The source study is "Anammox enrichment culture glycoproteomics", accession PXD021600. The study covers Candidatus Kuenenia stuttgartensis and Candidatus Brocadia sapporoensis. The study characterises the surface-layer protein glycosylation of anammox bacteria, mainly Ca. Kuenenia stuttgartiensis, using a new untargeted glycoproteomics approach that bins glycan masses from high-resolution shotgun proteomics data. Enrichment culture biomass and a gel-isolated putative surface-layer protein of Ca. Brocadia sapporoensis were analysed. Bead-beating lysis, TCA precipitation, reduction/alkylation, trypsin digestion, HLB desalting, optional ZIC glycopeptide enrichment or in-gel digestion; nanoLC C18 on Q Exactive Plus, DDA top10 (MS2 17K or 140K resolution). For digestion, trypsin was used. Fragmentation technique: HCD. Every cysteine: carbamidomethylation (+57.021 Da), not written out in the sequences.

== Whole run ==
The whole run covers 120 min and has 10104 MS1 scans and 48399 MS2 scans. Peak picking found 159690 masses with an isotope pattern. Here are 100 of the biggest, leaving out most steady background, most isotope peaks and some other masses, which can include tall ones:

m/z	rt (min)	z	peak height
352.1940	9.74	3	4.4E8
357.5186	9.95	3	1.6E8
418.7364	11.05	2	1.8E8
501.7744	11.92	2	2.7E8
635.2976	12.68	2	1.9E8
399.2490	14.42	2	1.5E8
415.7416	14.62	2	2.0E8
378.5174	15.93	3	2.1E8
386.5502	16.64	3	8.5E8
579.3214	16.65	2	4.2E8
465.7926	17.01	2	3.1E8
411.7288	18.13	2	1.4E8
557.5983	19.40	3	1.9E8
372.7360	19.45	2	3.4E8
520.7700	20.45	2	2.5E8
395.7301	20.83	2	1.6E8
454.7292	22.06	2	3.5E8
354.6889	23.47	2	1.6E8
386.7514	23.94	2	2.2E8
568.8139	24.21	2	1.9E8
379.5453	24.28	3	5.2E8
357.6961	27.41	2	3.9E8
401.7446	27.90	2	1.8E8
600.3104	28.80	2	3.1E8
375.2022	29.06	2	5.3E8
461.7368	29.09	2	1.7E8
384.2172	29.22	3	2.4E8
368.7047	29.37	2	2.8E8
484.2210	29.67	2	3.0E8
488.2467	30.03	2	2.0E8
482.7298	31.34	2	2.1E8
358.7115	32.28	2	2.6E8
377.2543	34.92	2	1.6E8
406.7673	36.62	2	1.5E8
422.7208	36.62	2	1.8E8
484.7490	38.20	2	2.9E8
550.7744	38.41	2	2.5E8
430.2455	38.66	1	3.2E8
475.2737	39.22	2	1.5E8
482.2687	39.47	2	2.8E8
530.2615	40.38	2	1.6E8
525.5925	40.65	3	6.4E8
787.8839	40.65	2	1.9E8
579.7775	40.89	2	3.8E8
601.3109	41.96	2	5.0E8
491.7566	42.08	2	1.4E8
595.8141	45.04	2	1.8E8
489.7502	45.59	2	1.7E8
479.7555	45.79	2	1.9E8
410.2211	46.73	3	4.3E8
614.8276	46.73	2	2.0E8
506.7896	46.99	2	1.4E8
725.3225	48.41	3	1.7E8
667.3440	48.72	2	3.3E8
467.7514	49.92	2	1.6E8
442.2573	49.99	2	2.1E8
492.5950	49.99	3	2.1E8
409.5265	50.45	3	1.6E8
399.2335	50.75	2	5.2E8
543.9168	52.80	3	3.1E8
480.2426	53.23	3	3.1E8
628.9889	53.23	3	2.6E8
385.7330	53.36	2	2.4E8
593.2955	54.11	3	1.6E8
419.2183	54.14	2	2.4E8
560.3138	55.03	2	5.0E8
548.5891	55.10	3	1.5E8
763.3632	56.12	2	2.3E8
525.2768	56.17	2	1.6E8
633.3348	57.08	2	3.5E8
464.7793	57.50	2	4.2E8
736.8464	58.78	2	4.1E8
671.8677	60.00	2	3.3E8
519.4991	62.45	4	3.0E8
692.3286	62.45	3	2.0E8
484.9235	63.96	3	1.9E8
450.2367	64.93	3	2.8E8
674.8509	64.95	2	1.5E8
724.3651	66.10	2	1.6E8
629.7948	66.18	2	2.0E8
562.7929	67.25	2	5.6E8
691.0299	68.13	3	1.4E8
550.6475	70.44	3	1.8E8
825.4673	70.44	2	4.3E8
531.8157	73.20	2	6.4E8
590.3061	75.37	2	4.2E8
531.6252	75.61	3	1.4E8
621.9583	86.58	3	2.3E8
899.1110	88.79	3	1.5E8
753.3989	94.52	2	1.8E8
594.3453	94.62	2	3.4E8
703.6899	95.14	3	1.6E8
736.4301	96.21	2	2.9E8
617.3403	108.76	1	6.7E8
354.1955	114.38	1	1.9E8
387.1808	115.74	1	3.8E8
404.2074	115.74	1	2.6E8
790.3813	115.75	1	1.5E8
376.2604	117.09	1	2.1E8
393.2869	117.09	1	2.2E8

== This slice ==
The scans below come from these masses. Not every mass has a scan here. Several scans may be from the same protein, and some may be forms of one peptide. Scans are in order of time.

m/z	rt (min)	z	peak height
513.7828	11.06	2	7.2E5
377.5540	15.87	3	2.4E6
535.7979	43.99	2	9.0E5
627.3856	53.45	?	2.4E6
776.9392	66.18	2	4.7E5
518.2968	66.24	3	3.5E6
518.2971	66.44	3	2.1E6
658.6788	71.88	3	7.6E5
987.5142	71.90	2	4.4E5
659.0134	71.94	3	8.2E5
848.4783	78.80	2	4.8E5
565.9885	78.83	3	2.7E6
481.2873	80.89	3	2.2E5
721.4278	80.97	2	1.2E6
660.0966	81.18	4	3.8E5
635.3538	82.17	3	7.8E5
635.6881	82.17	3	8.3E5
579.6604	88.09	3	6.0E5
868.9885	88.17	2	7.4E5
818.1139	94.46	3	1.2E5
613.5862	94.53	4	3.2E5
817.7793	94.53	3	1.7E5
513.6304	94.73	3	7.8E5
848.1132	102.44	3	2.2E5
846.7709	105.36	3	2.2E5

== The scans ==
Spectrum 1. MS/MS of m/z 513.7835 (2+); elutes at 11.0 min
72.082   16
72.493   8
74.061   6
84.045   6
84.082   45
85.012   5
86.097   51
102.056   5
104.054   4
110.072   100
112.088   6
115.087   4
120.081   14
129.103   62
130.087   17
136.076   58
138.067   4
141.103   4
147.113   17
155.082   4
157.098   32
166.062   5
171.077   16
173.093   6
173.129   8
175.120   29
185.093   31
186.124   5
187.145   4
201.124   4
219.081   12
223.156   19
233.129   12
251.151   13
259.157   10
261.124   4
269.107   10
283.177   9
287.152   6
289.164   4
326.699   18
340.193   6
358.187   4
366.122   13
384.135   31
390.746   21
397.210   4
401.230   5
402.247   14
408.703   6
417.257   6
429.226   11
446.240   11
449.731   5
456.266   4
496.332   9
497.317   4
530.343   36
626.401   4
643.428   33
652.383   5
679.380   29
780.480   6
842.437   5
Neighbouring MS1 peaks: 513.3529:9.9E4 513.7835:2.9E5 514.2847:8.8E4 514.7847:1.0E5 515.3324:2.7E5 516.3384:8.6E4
Possible peptides: {"DMHIINRK": "99%"}
Peak identities:
* 110.072 = imm H
* 129.103 = y1-H2O
* 86.097 = imm L/I
* 84.082 = imm K-NH3
* 530.343 = y4
* 643.428 = y5
* 384.135 = b3
* 390.746 = y6++
* 147.113 = y1
* 130.087 = y1-NH3
* 366.122 = b3-H2O
* 219.081 = a2
* 417.257 = y3
* 112.088 = imm R-NH3
* 780.480 = y6
* 456.266 = y7++
* 497.317 = internal-IINR
* 626.401 = y5-NH3
* 104.054 = imm M

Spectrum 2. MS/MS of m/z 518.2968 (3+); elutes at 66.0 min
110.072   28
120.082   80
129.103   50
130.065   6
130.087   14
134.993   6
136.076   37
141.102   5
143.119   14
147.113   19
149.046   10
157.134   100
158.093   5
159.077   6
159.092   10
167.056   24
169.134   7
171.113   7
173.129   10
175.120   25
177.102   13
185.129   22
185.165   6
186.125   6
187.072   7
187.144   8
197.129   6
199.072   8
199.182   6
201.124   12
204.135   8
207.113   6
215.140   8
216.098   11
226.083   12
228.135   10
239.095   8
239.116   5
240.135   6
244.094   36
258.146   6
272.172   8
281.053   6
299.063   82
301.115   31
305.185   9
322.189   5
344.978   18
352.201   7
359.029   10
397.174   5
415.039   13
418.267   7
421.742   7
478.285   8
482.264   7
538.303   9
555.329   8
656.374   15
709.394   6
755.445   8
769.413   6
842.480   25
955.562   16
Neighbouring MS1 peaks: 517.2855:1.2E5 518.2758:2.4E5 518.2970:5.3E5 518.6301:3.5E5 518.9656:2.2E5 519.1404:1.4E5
Possible peptides: {"AINEGILSVTHLTGK": "99%"}
Peak identities:
* 157.134 = a2
* 129.103 = y1-H2O
* 301.115 = internal-NEG
* 110.072 = imm H
* 842.480 = y8
* 185.129 = b2
* 147.113 = y1
* 955.562 = y9
* 656.374 = y6
* 130.087 = y1-NH3
* 201.124 = y4-NH3++
* 305.185 = y3
* 538.303 = y5-NH3
* 204.135 = y2
* 755.445 = y7
* 555.329 = y5
* 478.285 = y9++
* 421.742 = y8++
* 418.267 = y4
* 352.201 = internal-THL
* 186.125 = y2-H2O

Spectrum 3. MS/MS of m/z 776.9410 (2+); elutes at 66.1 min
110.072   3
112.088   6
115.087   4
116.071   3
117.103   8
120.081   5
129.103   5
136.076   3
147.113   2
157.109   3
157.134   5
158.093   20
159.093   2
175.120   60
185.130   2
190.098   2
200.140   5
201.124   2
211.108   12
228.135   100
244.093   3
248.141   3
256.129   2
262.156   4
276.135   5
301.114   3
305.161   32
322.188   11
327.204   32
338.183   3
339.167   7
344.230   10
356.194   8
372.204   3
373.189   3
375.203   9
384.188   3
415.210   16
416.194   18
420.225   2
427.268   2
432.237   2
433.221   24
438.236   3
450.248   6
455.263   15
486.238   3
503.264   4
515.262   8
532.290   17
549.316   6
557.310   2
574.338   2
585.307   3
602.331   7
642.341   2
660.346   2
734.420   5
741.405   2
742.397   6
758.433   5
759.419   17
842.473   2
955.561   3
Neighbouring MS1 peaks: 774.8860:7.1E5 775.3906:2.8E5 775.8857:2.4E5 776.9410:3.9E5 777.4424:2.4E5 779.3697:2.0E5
Same neutral mass as scan 2, at another charge and at about the same time. Shared peaks include that scan's b2, y1, y8 and y9.
Possible peptides: {"AINEGILSVTHLTGK": "85%", "AINGEILSVTHLTGK": "5%"}
Peak identities under the best match:
* 129.103 = y1-H2O
* 157.134 = a2
* 110.072 = imm H
* 955.561 = y9
* 842.473 = y8
* 147.113 = y1
* 185.130 = b2

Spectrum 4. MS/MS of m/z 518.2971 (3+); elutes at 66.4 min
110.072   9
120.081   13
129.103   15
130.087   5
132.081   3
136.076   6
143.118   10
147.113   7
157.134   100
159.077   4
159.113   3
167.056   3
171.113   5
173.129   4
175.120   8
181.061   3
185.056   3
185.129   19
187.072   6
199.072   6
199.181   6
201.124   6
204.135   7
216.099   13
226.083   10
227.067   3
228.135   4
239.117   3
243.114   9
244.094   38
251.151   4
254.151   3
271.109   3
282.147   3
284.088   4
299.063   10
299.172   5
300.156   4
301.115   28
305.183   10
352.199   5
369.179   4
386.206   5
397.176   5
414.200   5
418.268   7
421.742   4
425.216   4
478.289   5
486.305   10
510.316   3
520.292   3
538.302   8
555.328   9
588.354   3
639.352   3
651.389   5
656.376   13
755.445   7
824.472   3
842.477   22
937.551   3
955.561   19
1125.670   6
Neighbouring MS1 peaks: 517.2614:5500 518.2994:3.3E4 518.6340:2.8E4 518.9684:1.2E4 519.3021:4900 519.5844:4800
The same precursor as scan 2 and at about the same time. Recurring here: that scan's y4, y5, y6, y7, y8, y8++, y9 and y9++.
Possible peptides: {"AINEGILSVTHLTGK": "99%"}
Peak identities:
* 157.134 = a2
* 244.094 = internal-NE
* 301.115 = internal-NEG
* 842.477 = y8
* 185.129 = b2
* 955.561 = y9
* 129.103 = y1-H2O
* 656.376 = y6
* 216.099 = internal-NE-CO
* 143.118 = internal-GI-CO
* 305.183 = y3
* 226.083 = internal-NE-H2O
* 110.072 = imm H
* 555.328 = y5
* 538.302 = y5-NH3
* 204.135 = y2
* 755.445 = y7
* 418.268 = y4
* 147.113 = y1
* 201.124 = y4-NH3++
* 1125.670 = y11
* 187.072 = internal-EG
* 130.087 = y1-NH3
* 171.113 = internal-GI
* 352.199 = internal-THL
* 414.200 = internal-INEG
* 478.289 = y9++
* 299.172 = b3
* 228.135 = internal-IN
* 421.742 = y8++
* 159.077 = internal-TG
* 251.151 = internal-HL
* 300.156 = internal-EGI
* 425.216 = internal-SVTH
* 639.352 = y6-NH3
* 239.117 = internal-TH
* 282.147 = b3-NH3
* 824.472 = y8-H2O
* 937.551 = y9-H2O

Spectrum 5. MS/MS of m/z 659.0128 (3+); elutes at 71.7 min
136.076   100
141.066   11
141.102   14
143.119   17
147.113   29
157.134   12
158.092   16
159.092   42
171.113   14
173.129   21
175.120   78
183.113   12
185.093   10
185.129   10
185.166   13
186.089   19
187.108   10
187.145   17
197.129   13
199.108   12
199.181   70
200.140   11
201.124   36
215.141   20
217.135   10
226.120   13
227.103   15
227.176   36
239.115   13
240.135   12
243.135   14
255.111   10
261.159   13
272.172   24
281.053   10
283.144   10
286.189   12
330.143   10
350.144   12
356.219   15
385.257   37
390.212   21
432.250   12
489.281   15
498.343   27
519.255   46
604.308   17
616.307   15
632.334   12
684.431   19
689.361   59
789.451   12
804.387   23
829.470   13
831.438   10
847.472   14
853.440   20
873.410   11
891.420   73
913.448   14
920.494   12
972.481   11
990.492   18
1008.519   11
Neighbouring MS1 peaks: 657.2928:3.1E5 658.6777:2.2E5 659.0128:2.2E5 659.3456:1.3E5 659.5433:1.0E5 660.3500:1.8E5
Possible peptides: {"IISNQEVSIVSDGIETNR as its M+1 isotope": "98%"}
Peak identities:
* 175.120 = y1
* 891.420 = y8
* 199.181 = a2
* 689.361 = y6
* 519.255 = y4
* 227.176 = b2
* 804.387 = y7
* 390.212 = y3
* 853.440 = b8-H2O
* 990.492 = y9
* 158.092 = y1-NH3
* 632.334 = y5
* 873.410 = y8-H2O
* 972.481 = y9-H2O
* 330.143 = internal-SNQ

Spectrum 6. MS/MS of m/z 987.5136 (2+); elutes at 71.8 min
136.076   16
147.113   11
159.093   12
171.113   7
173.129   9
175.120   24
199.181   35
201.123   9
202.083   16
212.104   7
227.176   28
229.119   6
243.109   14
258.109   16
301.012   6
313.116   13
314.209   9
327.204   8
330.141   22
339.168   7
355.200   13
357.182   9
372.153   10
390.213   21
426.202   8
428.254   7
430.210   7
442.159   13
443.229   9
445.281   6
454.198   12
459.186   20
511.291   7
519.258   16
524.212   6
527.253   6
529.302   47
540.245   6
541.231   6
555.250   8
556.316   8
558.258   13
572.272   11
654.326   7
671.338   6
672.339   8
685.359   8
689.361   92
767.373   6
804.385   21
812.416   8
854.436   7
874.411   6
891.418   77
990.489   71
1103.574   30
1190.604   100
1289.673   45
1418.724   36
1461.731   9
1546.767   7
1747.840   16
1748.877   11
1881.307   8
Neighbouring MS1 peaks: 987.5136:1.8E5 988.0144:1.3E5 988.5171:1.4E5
Possible peptides: {"IISNQEVSIVSDGIETNR": "99%"}
Peak identities:
* 1190.604 = y11
* 689.361 = y6
* 891.418 = y8
* 990.489 = y9
* 1289.673 = y12
* 1418.724 = y13
* 199.181 = a2
* 1103.574 = y10
* 227.176 = b2
* 175.120 = y1
* 330.141 = internal-SNQ
* 804.385 = y7
* 390.213 = y3
* 459.186 = internal-SNQE
* 1747.840 = y16
* 519.258 = y4
* 202.083 = internal-SN
* 258.109 = internal-QE
* 243.109 = internal-NQ
* 372.153 = internal-NQE
* 443.229 = internal-ISNQ
* 314.209 = b3
* 173.129 = internal-IS-CO
* 201.123 = internal-IS
* 672.339 = y6-NH3
* 685.359 = b6
* 556.316 = b5
* 171.113 = internal-GI
* 428.254 = b4
* 1546.767 = y14
* 854.436 = b8-NH3
* 671.338 = y6-H2O
* 229.119 = internal-EV
* 874.411 = y16++

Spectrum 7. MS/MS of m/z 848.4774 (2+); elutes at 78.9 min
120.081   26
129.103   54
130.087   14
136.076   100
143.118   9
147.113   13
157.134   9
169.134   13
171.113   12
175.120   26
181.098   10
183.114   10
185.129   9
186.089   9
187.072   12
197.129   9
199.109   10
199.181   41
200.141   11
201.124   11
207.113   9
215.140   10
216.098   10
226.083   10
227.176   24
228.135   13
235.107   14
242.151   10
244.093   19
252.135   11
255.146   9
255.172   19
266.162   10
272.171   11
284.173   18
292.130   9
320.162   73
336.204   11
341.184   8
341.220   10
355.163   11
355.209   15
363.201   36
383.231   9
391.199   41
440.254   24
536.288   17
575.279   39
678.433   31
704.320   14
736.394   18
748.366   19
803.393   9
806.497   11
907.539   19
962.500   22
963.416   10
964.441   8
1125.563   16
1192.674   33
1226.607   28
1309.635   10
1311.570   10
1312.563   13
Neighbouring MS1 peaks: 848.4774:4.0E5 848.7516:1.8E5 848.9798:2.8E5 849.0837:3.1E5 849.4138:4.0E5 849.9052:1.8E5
Possible peptides: {"GVYAIGDITGAPLLAHK": "99%"}
Peak identities:
* 136.076 = imm Y
* 320.162 = b3
* 129.103 = a2
* 391.199 = b4
* 363.201 = a4
* 1192.674 = y12
* 678.433 = y6
* 907.539 = y9
* 284.173 = y2
* 355.209 = y3
* 130.087 = y1-NH3
* 147.113 = y1
* 806.497 = y8
* 242.151 = internal-AIG
* 266.162 = y2-H2O

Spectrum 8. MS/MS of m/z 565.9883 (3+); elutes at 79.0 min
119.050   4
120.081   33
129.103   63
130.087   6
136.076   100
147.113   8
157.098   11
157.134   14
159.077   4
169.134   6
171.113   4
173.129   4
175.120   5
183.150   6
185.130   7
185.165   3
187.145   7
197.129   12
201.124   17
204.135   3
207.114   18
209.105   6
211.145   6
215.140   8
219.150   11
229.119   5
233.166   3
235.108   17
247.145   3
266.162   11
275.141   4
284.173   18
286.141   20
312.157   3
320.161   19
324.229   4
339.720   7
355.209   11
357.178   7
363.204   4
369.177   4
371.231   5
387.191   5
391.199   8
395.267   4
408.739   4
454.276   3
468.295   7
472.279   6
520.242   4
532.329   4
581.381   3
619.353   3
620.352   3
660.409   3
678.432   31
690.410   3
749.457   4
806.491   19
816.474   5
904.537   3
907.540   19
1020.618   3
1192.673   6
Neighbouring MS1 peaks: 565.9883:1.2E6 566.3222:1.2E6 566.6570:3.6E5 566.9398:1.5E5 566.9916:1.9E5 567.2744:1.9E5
The same neutral mass as scan 7, at another charge and at about the same time. Shared peaks include that scan's b4, y1, y2, y3, y6, y8, y9 and y12.
Possible peptides: {"GVYAIGDITGAPLLAHK": "99%"}
Peak identities:
* 136.076 = imm Y
* 129.103 = a2
* 678.432 = y6
* 286.141 = internal-IGD
* 806.491 = y8
* 907.540 = y9
* 320.161 = b3
* 284.173 = y2
* 207.114 = internal-YA-CO
* 201.124 = internal-DI-CO
* 235.108 = internal-YA
* 157.134 = internal-AI-CO
* 197.129 = internal-IT-H2O
* 355.209 = y3
* 157.098 = b2
* 266.162 = y2-H2O
* 147.113 = y1
* 391.199 = b4
* 215.140 = internal-IT
* 185.130 = internal-AI
* 187.145 = internal-IT-CO
* 468.295 = y4
* 339.720 = y6++
* 357.178 = internal-AIGD
* 183.150 = internal-PL-CO
* 1192.673 = y12
* 209.105 = internal-AH
* 130.087 = y1-NH3
* 211.145 = internal-PL
* 387.191 = internal-GDIT
* 229.119 = internal-DI
* 159.077 = internal-TG
* 532.329 = internal-PLLAH
* 324.229 = internal-PLL
* 363.204 = a4
* 171.113 = internal-IG
* 395.267 = internal-APLL
* 454.276 = y9++
* 1020.618 = y10
* 581.381 = y5

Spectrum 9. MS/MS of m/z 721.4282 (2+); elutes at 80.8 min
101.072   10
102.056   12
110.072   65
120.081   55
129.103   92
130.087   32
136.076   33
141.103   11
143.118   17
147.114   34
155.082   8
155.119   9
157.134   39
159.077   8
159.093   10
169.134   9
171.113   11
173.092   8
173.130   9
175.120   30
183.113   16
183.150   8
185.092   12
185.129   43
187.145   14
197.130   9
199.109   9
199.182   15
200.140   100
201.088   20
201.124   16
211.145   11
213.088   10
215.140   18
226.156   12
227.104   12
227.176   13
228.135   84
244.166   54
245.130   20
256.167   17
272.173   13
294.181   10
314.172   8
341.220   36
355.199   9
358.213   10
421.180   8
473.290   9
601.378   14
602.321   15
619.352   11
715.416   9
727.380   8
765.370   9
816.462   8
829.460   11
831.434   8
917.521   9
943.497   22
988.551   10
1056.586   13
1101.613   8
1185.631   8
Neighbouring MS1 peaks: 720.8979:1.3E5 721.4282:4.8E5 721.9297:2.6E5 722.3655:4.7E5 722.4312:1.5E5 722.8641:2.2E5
Possible peptides: {"NIILATGSAPFIPK": "99%"}
Peak identities:
* 200.140 = a2
* 129.103 = y1-H2O
* 228.135 = b2
* 120.081 = imm F
* 244.166 = y2
* 341.220 = b3
* 147.114 = y1
* 130.087 = y1-NH3
* 601.378 = y5
* 226.156 = y2-H2O
* 988.551 = y10
* 358.213 = internal-PFI
* 917.521 = y9
* 816.462 = y8

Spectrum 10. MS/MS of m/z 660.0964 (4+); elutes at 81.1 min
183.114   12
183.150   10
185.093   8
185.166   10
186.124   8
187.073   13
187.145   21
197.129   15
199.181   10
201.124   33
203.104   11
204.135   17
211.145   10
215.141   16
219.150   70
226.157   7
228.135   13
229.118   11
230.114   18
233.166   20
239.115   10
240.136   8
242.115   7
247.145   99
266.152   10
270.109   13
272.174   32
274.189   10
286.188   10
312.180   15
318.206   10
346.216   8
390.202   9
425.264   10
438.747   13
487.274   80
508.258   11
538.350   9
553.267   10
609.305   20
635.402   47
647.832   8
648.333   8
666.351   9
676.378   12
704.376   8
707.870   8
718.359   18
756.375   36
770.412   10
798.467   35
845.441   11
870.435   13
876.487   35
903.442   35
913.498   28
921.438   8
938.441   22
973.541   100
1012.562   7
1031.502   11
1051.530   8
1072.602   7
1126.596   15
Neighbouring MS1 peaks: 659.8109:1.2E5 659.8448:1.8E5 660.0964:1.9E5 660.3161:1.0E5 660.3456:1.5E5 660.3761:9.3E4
Possible peptides: {"KFANAGEYGITTGSLNVDYPLIHR as its M+1 isotope": "90%"}
Peak identities:
* 635.402 = y5
* 798.467 = y6
* 913.498 = y7
* 938.441 = b9
* 718.359 = b7
* 312.180 = y2
* 1126.596 = y9
* 318.206 = y5++
* 425.264 = y3
* 538.350 = y4
* 1051.530 = b10
* 1012.562 = y8

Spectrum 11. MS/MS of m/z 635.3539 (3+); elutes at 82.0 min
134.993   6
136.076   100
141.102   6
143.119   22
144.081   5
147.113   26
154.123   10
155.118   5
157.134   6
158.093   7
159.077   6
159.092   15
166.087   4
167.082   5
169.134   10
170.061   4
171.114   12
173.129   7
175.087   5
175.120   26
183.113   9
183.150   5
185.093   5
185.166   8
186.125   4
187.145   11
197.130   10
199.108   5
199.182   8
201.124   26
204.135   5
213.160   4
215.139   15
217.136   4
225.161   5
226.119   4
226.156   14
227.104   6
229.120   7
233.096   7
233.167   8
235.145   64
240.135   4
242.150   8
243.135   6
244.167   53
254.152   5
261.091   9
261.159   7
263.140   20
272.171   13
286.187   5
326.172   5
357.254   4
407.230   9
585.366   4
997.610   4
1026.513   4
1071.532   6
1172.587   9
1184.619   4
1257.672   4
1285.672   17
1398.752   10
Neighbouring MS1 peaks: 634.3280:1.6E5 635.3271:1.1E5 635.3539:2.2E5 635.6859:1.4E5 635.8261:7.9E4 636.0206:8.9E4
Possible peptides: {"YVLTSDDILLREEIPK": "90%"}
Peak identities:
* 136.076 = imm Y
* 235.145 = a2
* 244.167 = y2
* 147.113 = y1
* 263.140 = b2
* 226.156 = y2-H2O
* 997.610 = y8
* 357.254 = y3

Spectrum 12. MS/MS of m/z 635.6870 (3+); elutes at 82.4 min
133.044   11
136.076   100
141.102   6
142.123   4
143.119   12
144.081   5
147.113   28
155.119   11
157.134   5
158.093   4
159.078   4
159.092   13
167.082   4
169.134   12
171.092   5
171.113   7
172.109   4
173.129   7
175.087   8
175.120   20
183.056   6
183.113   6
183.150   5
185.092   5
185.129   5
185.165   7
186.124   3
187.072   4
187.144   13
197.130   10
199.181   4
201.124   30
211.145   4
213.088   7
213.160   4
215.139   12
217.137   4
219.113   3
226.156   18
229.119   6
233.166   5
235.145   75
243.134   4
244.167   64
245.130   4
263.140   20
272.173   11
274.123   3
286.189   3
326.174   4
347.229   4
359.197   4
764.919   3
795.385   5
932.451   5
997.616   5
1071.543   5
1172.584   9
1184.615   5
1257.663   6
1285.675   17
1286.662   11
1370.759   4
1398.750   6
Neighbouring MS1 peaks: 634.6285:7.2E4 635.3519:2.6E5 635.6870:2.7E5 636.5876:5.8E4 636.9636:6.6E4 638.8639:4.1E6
Possible peptides: {"YVLTSDDILLREEIPK as its M+1 isotope": "70%"}
Peak identities:
* 136.076 = imm Y
* 235.145 = a2
* 244.167 = y2
* 201.124 = internal-DI-CO
* 147.113 = y1
* 263.140 = b2
* 226.156 = y2-H2O
* 187.144 = internal-LT-CO
* 215.139 = internal-LT
* 197.130 = internal-LT-H2O
* 185.165 = internal-VL-CO
* 229.119 = internal-DI
* 997.616 = y8
* 183.150 = internal-IP-CO
* 213.160 = internal-VL
* 211.145 = internal-IP
* 245.130 = b2-H2O
* 243.134 = internal-EI
* 764.919 = y13++

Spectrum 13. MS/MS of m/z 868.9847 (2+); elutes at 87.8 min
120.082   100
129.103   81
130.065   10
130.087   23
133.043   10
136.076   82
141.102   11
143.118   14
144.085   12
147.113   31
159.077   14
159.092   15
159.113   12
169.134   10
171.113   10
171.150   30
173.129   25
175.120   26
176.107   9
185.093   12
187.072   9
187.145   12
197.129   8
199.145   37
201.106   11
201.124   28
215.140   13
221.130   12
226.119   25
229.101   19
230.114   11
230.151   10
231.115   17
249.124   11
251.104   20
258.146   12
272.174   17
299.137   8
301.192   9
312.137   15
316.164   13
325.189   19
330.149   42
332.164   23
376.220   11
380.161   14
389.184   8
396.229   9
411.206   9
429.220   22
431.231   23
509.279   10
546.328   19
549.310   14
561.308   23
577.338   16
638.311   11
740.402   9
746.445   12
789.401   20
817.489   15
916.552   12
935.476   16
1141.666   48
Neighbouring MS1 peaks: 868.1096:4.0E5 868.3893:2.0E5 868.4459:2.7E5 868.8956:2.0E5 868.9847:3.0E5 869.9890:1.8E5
Possible peptides: {"VVYSFPQVASIGLTQK": "99%"}
Peak identities:
* 120.082 = imm F
* 136.076 = imm Y
* 129.103 = y1-H2O
* 1141.666 = y11
* 199.145 = b2
* 147.113 = y1
* 171.150 = a2
* 130.087 = y1-NH3
* 431.231 = b4-H2O
* 332.164 = internal-SFP
* 546.328 = y5
* 325.189 = internal-PQV
* 817.489 = y8
* 258.146 = y2-NH3
* 916.552 = y9
* 746.445 = y7
* 376.220 = y3
* 396.229 = internal-PQVA

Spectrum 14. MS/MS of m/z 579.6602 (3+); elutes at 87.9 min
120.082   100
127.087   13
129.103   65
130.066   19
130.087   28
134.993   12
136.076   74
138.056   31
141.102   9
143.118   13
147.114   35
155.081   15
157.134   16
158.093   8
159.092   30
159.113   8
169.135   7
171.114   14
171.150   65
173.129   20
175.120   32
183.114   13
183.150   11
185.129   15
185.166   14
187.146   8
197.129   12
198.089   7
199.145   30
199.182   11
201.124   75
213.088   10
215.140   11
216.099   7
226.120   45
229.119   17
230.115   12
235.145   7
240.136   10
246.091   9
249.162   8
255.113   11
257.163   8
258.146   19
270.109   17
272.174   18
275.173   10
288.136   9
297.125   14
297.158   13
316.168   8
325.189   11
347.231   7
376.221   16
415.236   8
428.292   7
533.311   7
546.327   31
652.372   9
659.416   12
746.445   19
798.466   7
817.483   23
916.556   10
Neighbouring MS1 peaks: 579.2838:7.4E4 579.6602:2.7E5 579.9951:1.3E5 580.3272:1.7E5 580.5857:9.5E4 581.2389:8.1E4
Same neutral mass as scan 13, at another charge and at about the same time. Recurring here: that scan's b2, y1, y3, y5, y7, y8 and y9.
Possible peptides: {"VVYSFPQVASIGLTQK": "99%"}
Peak identities:
* 120.082 = imm F
* 136.076 = imm Y
* 129.103 = y1-H2O
* 171.150 = a2
* 147.114 = y1
* 546.327 = y5
* 199.145 = b2
* 130.087 = y1-NH3
* 817.483 = y8
* 746.445 = y7
* 258.146 = y2-NH3
* 376.221 = y3
* 659.416 = y6
* 325.189 = internal-PQV
* 916.556 = y9
* 275.173 = y2
* 257.163 = y2-H2O

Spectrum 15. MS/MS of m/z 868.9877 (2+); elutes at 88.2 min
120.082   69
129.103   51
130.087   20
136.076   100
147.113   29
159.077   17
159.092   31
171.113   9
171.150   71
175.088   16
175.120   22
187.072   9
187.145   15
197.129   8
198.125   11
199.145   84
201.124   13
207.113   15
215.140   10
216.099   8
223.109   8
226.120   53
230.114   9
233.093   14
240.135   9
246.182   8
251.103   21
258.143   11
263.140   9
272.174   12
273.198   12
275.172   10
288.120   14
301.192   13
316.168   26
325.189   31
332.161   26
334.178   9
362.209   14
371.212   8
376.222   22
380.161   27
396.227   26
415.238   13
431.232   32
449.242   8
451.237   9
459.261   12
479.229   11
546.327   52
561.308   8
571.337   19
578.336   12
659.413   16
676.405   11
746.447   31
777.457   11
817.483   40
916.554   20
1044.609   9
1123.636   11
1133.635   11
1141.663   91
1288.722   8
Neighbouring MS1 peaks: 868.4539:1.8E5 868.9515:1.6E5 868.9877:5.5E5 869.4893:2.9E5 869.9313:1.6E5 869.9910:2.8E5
Same neutral mass as scan 14, at another charge and at about the same time. Recurring here: that scan's y1, y2, y3, y5, y6, y7, y8 and y9.
Possible peptides: {"VVYSFPQVASIGLTQK": "99%"}
Peak identities:
* 136.076 = imm Y
* 1141.663 = y11
* 199.145 = b2
* 171.150 = a2
* 120.082 = imm F
* 226.120 = internal-PQ
* 546.327 = y5
* 129.103 = y1-H2O
* 817.483 = y8
* 431.232 = b4-H2O
* 325.189 = internal-PQV
* 746.447 = y7
* 147.113 = y1
* 396.227 = internal-PQVA
* 332.161 = internal-SFP
* 376.222 = y3
* 251.103 = internal-YS
* 130.087 = y1-NH3
* 916.554 = y9
* 571.337 = y11++
* 159.077 = internal-AS
* 659.413 = y6
* 187.145 = internal-LT-CO
* 362.209 = b3
* 233.093 = internal-YS-H2O
* 201.124 = internal-SI
* 258.143 = y2-NH3
* 198.125 = internal-PQ-CO
* 275.172 = y2
* 215.140 = internal-LT
* 171.113 = internal-VA
* 1044.609 = y10
* 230.114 = internal-TQ
* 263.140 = internal-VY
* 449.242 = b4
* 223.109 = internal-YS-CO
* 1288.722 = y12
* 197.129 = internal-LT-H2O

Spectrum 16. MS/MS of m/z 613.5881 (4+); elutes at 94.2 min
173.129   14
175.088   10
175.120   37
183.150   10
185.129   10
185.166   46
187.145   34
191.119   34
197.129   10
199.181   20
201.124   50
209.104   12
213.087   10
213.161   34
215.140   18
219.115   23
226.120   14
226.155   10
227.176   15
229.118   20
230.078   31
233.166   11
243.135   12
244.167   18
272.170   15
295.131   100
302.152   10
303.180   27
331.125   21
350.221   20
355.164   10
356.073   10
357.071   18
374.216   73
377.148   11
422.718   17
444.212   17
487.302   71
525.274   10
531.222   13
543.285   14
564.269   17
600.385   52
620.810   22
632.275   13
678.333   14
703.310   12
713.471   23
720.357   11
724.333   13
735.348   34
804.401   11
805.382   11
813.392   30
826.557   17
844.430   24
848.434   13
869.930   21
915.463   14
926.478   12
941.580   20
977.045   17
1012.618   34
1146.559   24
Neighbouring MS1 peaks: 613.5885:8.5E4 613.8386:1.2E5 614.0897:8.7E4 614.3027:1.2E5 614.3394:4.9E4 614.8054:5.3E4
Possible peptides: {"GVNDISGNREFLHADLLLLAAGR": "90%"}
Peak identities:
* 374.216 = y4
* 487.302 = y5
* 600.385 = y6
* 175.120 = y1
* 1012.618 = y10
* 813.392 = b15++
* 303.180 = y3
* 713.471 = y7
* 869.930 = b16++
* 941.580 = y9
* 977.045 = y18++
* 826.557 = y8
* 926.478 = b17++
* 720.357 = b13++

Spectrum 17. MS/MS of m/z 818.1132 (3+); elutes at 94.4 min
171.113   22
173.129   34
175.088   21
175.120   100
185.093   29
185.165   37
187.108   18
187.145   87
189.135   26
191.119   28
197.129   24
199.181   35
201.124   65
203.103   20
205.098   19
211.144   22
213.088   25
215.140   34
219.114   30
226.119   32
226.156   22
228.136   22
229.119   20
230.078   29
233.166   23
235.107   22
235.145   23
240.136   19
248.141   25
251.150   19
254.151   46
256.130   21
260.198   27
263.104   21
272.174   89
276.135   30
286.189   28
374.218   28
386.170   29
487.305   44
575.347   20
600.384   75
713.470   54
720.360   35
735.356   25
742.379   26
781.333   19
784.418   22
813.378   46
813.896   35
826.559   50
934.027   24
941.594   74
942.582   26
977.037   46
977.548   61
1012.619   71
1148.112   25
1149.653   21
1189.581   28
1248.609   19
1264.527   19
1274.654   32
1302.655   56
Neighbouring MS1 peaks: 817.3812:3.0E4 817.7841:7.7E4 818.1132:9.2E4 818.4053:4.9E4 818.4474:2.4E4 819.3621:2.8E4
Possible peptides: {"GVNDISGNREFLHADLLLLAAGR as its M+1 isotope": "99%"}
Peak identities:
* 175.120 = y1
* 600.384 = y6
* 941.594 = y9
* 1012.619 = y10
* 1302.655 = b12
* 713.470 = y7
* 826.559 = y8
* 977.037 = y18++
* 813.378 = b15++
* 487.305 = y5
* 720.360 = b13++
* 1274.654 = a12
* 386.170 = b4
* 374.218 = y4
* 1189.581 = b11
* 1148.112 = y21++
* 1149.653 = y11
* 575.347 = y11++

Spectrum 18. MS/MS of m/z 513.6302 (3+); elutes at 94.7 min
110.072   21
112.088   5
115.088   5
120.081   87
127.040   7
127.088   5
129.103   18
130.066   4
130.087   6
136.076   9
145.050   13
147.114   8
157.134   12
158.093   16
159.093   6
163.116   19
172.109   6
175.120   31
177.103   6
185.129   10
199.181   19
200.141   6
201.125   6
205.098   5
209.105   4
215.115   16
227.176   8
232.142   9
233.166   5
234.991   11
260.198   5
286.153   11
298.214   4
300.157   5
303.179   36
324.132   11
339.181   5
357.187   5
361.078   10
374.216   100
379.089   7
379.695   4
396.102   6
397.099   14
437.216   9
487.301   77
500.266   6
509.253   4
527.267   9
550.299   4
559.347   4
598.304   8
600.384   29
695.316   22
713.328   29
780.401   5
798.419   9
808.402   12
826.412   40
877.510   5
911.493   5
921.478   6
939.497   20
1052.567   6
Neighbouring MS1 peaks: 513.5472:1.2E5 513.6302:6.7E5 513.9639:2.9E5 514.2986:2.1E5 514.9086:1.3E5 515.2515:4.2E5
Relative to scan 16, the neutral mass is about 912.45 Da lighter. Recurring here: scan 16's y1, y3, y4, y5 and y6.
Possible peptides: {"EFLHADLLLLAAGR": "99%"}
Peak identities:
* 374.216 = y4
* 120.081 = imm F
* 487.301 = y5
* 826.412 = b7
* 303.179 = y3
* 175.120 = y1
* 600.384 = y6
* 713.328 = b6
* 695.316 = b6-H2O
* 110.072 = imm H
* 939.497 = b8
* 199.181 = internal-LL-CO
* 215.115 = y2-NH3
* 158.093 = y1-NH3
* 157.134 = internal-LA-CO
* 808.402 = b7-H2O
* 286.153 = y3-NH3
* 324.132 = internal-HAD
* 185.129 = internal-LA
* 798.419 = a7
* 437.216 = internal-LHAD
* 232.142 = y2
* 527.267 = b4
* 227.176 = internal-LL
* 598.304 = b5
* 921.478 = b8-H2O
* 112.088 = imm R-NH3
* 357.187 = y4-NH3
* 300.157 = internal-ADL
* 298.214 = internal-LLA
* 509.253 = b4-H2O
* 209.105 = internal-HA

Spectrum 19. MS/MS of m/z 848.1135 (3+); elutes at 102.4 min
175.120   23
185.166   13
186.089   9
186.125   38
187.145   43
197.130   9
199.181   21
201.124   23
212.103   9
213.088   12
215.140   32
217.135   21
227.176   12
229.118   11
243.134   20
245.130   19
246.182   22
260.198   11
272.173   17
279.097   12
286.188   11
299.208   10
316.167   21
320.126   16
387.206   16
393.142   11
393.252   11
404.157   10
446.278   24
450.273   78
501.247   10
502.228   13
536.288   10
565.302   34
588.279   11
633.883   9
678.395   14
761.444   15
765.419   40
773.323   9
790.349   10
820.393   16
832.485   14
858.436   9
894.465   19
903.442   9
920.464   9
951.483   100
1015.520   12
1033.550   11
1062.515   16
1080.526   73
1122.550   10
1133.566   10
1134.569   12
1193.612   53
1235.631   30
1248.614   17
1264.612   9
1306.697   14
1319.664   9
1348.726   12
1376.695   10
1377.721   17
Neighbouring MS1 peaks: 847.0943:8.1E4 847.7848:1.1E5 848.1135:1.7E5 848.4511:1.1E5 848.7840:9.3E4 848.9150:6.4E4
Possible peptides: {"IGKFPFAANSMAIIEGESLDGFVK as its M+1 isotope": "99%"}
Peak identities:
* 951.483 = y9
* 450.273 = y4
* 1080.526 = y10
* 1193.612 = y11
* 765.419 = y7
* 186.125 = internal-GK
* 565.302 = y5
* 215.140 = internal-IE-CO
* 1235.631 = b12
* 446.278 = b4
* 201.124 = internal-SL
* 246.182 = y2
* 316.167 = internal-PFA
* 199.181 = internal-II-CO
* 217.135 = internal-FP-CO
* 243.134 = internal-IE
* 894.465 = y8
* 245.130 = internal-FP
* 272.173 = b5++
* 1377.721 = y13
* 387.206 = internal-PFAA
* 320.126 = internal-DGF
* 1062.515 = y10-H2O
* 761.444 = b7
* 832.485 = b8
* 1306.697 = y12
* 1348.726 = b13
* 227.176 = internal-II
* 1033.550 = b10
* 588.279 = internal-PFAANS
* 229.118 = internal-LD
* 393.252 = y3
* 501.247 = internal-PFAAN
* 299.208 = b3
* 197.130 = y3++
* 186.089 = internal-AN

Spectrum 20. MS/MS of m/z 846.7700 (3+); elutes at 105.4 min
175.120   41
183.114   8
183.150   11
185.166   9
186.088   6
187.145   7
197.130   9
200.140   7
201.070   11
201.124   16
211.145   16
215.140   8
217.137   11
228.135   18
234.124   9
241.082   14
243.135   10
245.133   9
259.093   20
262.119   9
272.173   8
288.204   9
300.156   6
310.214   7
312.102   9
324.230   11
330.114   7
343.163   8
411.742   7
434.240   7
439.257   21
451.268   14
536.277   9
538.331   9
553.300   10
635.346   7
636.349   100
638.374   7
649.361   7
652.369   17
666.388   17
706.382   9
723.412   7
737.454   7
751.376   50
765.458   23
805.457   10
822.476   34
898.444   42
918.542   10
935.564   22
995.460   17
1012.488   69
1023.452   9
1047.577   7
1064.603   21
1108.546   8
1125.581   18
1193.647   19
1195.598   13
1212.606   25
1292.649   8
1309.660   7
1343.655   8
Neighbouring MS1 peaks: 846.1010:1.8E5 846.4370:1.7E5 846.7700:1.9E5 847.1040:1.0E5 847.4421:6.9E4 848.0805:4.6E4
Possible peptides: {"VPLLDNIGIEEMSLNFDGQYLR as its M+2 isotope": "99%"}
Peak identities:
* 636.349 = y5
* 1012.488 = y8
* 751.376 = y6
* 898.444 = y7
* 175.120 = y1
* 822.476 = b8
* 1212.606 = y10
* 765.458 = b7
* 935.564 = b9
* 439.257 = internal-PLLD
* 1064.603 = b10
* 259.093 = internal-EE
* 1193.647 = b11
* 1125.581 = y9
* 228.135 = internal-NI
* 652.369 = b6
* 995.460 = y8-NH3
* 666.388 = internal-PLLDNI
* 201.124 = internal-SL
* 211.145 = internal-PL
* 451.268 = y3
* 241.082 = internal-EE-H2O
* 183.150 = internal-PL-CO
* 324.230 = internal-PLL
* 243.135 = internal-IE
* 918.542 = b9-NH3
* 553.300 = internal-PLLDN
* 805.457 = b8-NH3
* 288.204 = y2
* 538.331 = b5
* 262.119 = internal-NF
* 234.124 = internal-NF-CO
* 197.130 = b2
* 183.114 = internal-SL-H2O
* 343.163 = internal-LDN
* 215.140 = internal-IE-CO
* 1343.655 = y11
* 1108.546 = y9-NH3
* 310.214 = b3
* 200.140 = internal-NI-CO
* 737.454 = a7
* 434.240 = y3-NH3
* 1047.577 = b10-NH3
* 635.346 = b6-NH3
* 186.088 = internal-GQ
* 300.156 = internal-GIE

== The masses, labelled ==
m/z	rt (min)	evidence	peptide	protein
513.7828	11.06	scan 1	DMHIINRK	pdhD
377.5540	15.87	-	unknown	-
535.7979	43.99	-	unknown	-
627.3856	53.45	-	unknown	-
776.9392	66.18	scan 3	AINEGILSVTHLTGK	pdhD
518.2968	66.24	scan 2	AINEGILSVTHLTGK	pdhD
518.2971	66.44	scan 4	AINEGILSVTHLTGK	pdhD
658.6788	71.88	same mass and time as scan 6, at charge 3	IISNQEVSIVSDGIETNR	pdhD
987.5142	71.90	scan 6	IISNQEVSIVSDGIETNR	pdhD
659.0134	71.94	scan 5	IISNQEVSIVSDGIETNR as its M+1 isotope	pdhD
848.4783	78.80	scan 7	GVYAIGDITGAPLLAHK	pdhD
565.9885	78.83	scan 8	GVYAIGDITGAPLLAHK	pdhD
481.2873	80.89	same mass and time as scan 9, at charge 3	NIILATGSAPFIPK	pdhD
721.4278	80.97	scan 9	NIILATGSAPFIPK	pdhD
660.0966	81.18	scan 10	KFANAGEYGITTGSLNVDYPLIHR as its M+1 isotope	pdhD
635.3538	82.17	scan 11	YVLTSDDILLREEIPK	pdhD
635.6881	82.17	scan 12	YVLTSDDILLREEIPK as its M+1 isotope (uncertain)	pdhD, if the peptide is right
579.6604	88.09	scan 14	VVYSFPQVASIGLTQK	pdhD
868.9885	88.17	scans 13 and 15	VVYSFPQVASIGLTQK	pdhD
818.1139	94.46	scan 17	GVNDISGNREFLHADLLLLAAGR as its M+1 isotope	pdhD
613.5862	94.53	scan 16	GVNDISGNREFLHADLLLLAAGR	pdhD
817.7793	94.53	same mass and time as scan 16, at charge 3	GVNDISGNREFLHADLLLLAAGR	pdhD
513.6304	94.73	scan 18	EFLHADLLLLAAGR	pdhD
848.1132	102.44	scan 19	IGKFPFAANSMAIIEGESLDGFVK as its M+1 isotope	pdhD
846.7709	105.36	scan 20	VPLLDNIGIEEMSLNFDGQYLR as its M+2 isotope	pdhD

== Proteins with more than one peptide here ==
- Scans 1, 2, 3, 4, 5, 6, 7, 8, 9, 10, 11, 13, 14, 15, 16, 17, 18, 19 and 20: 12 peptides of Dihydrolipoyl dehydrogenase (pdhD, A0A2C9CK68, Kuenenia stuttgartiensis). These scans cover residues 65-88, 119-136, 141-154, 162-177, 255-299, 310-349, 354-369 and 380-403 of its 474 residues. Scan 12 may belong here too.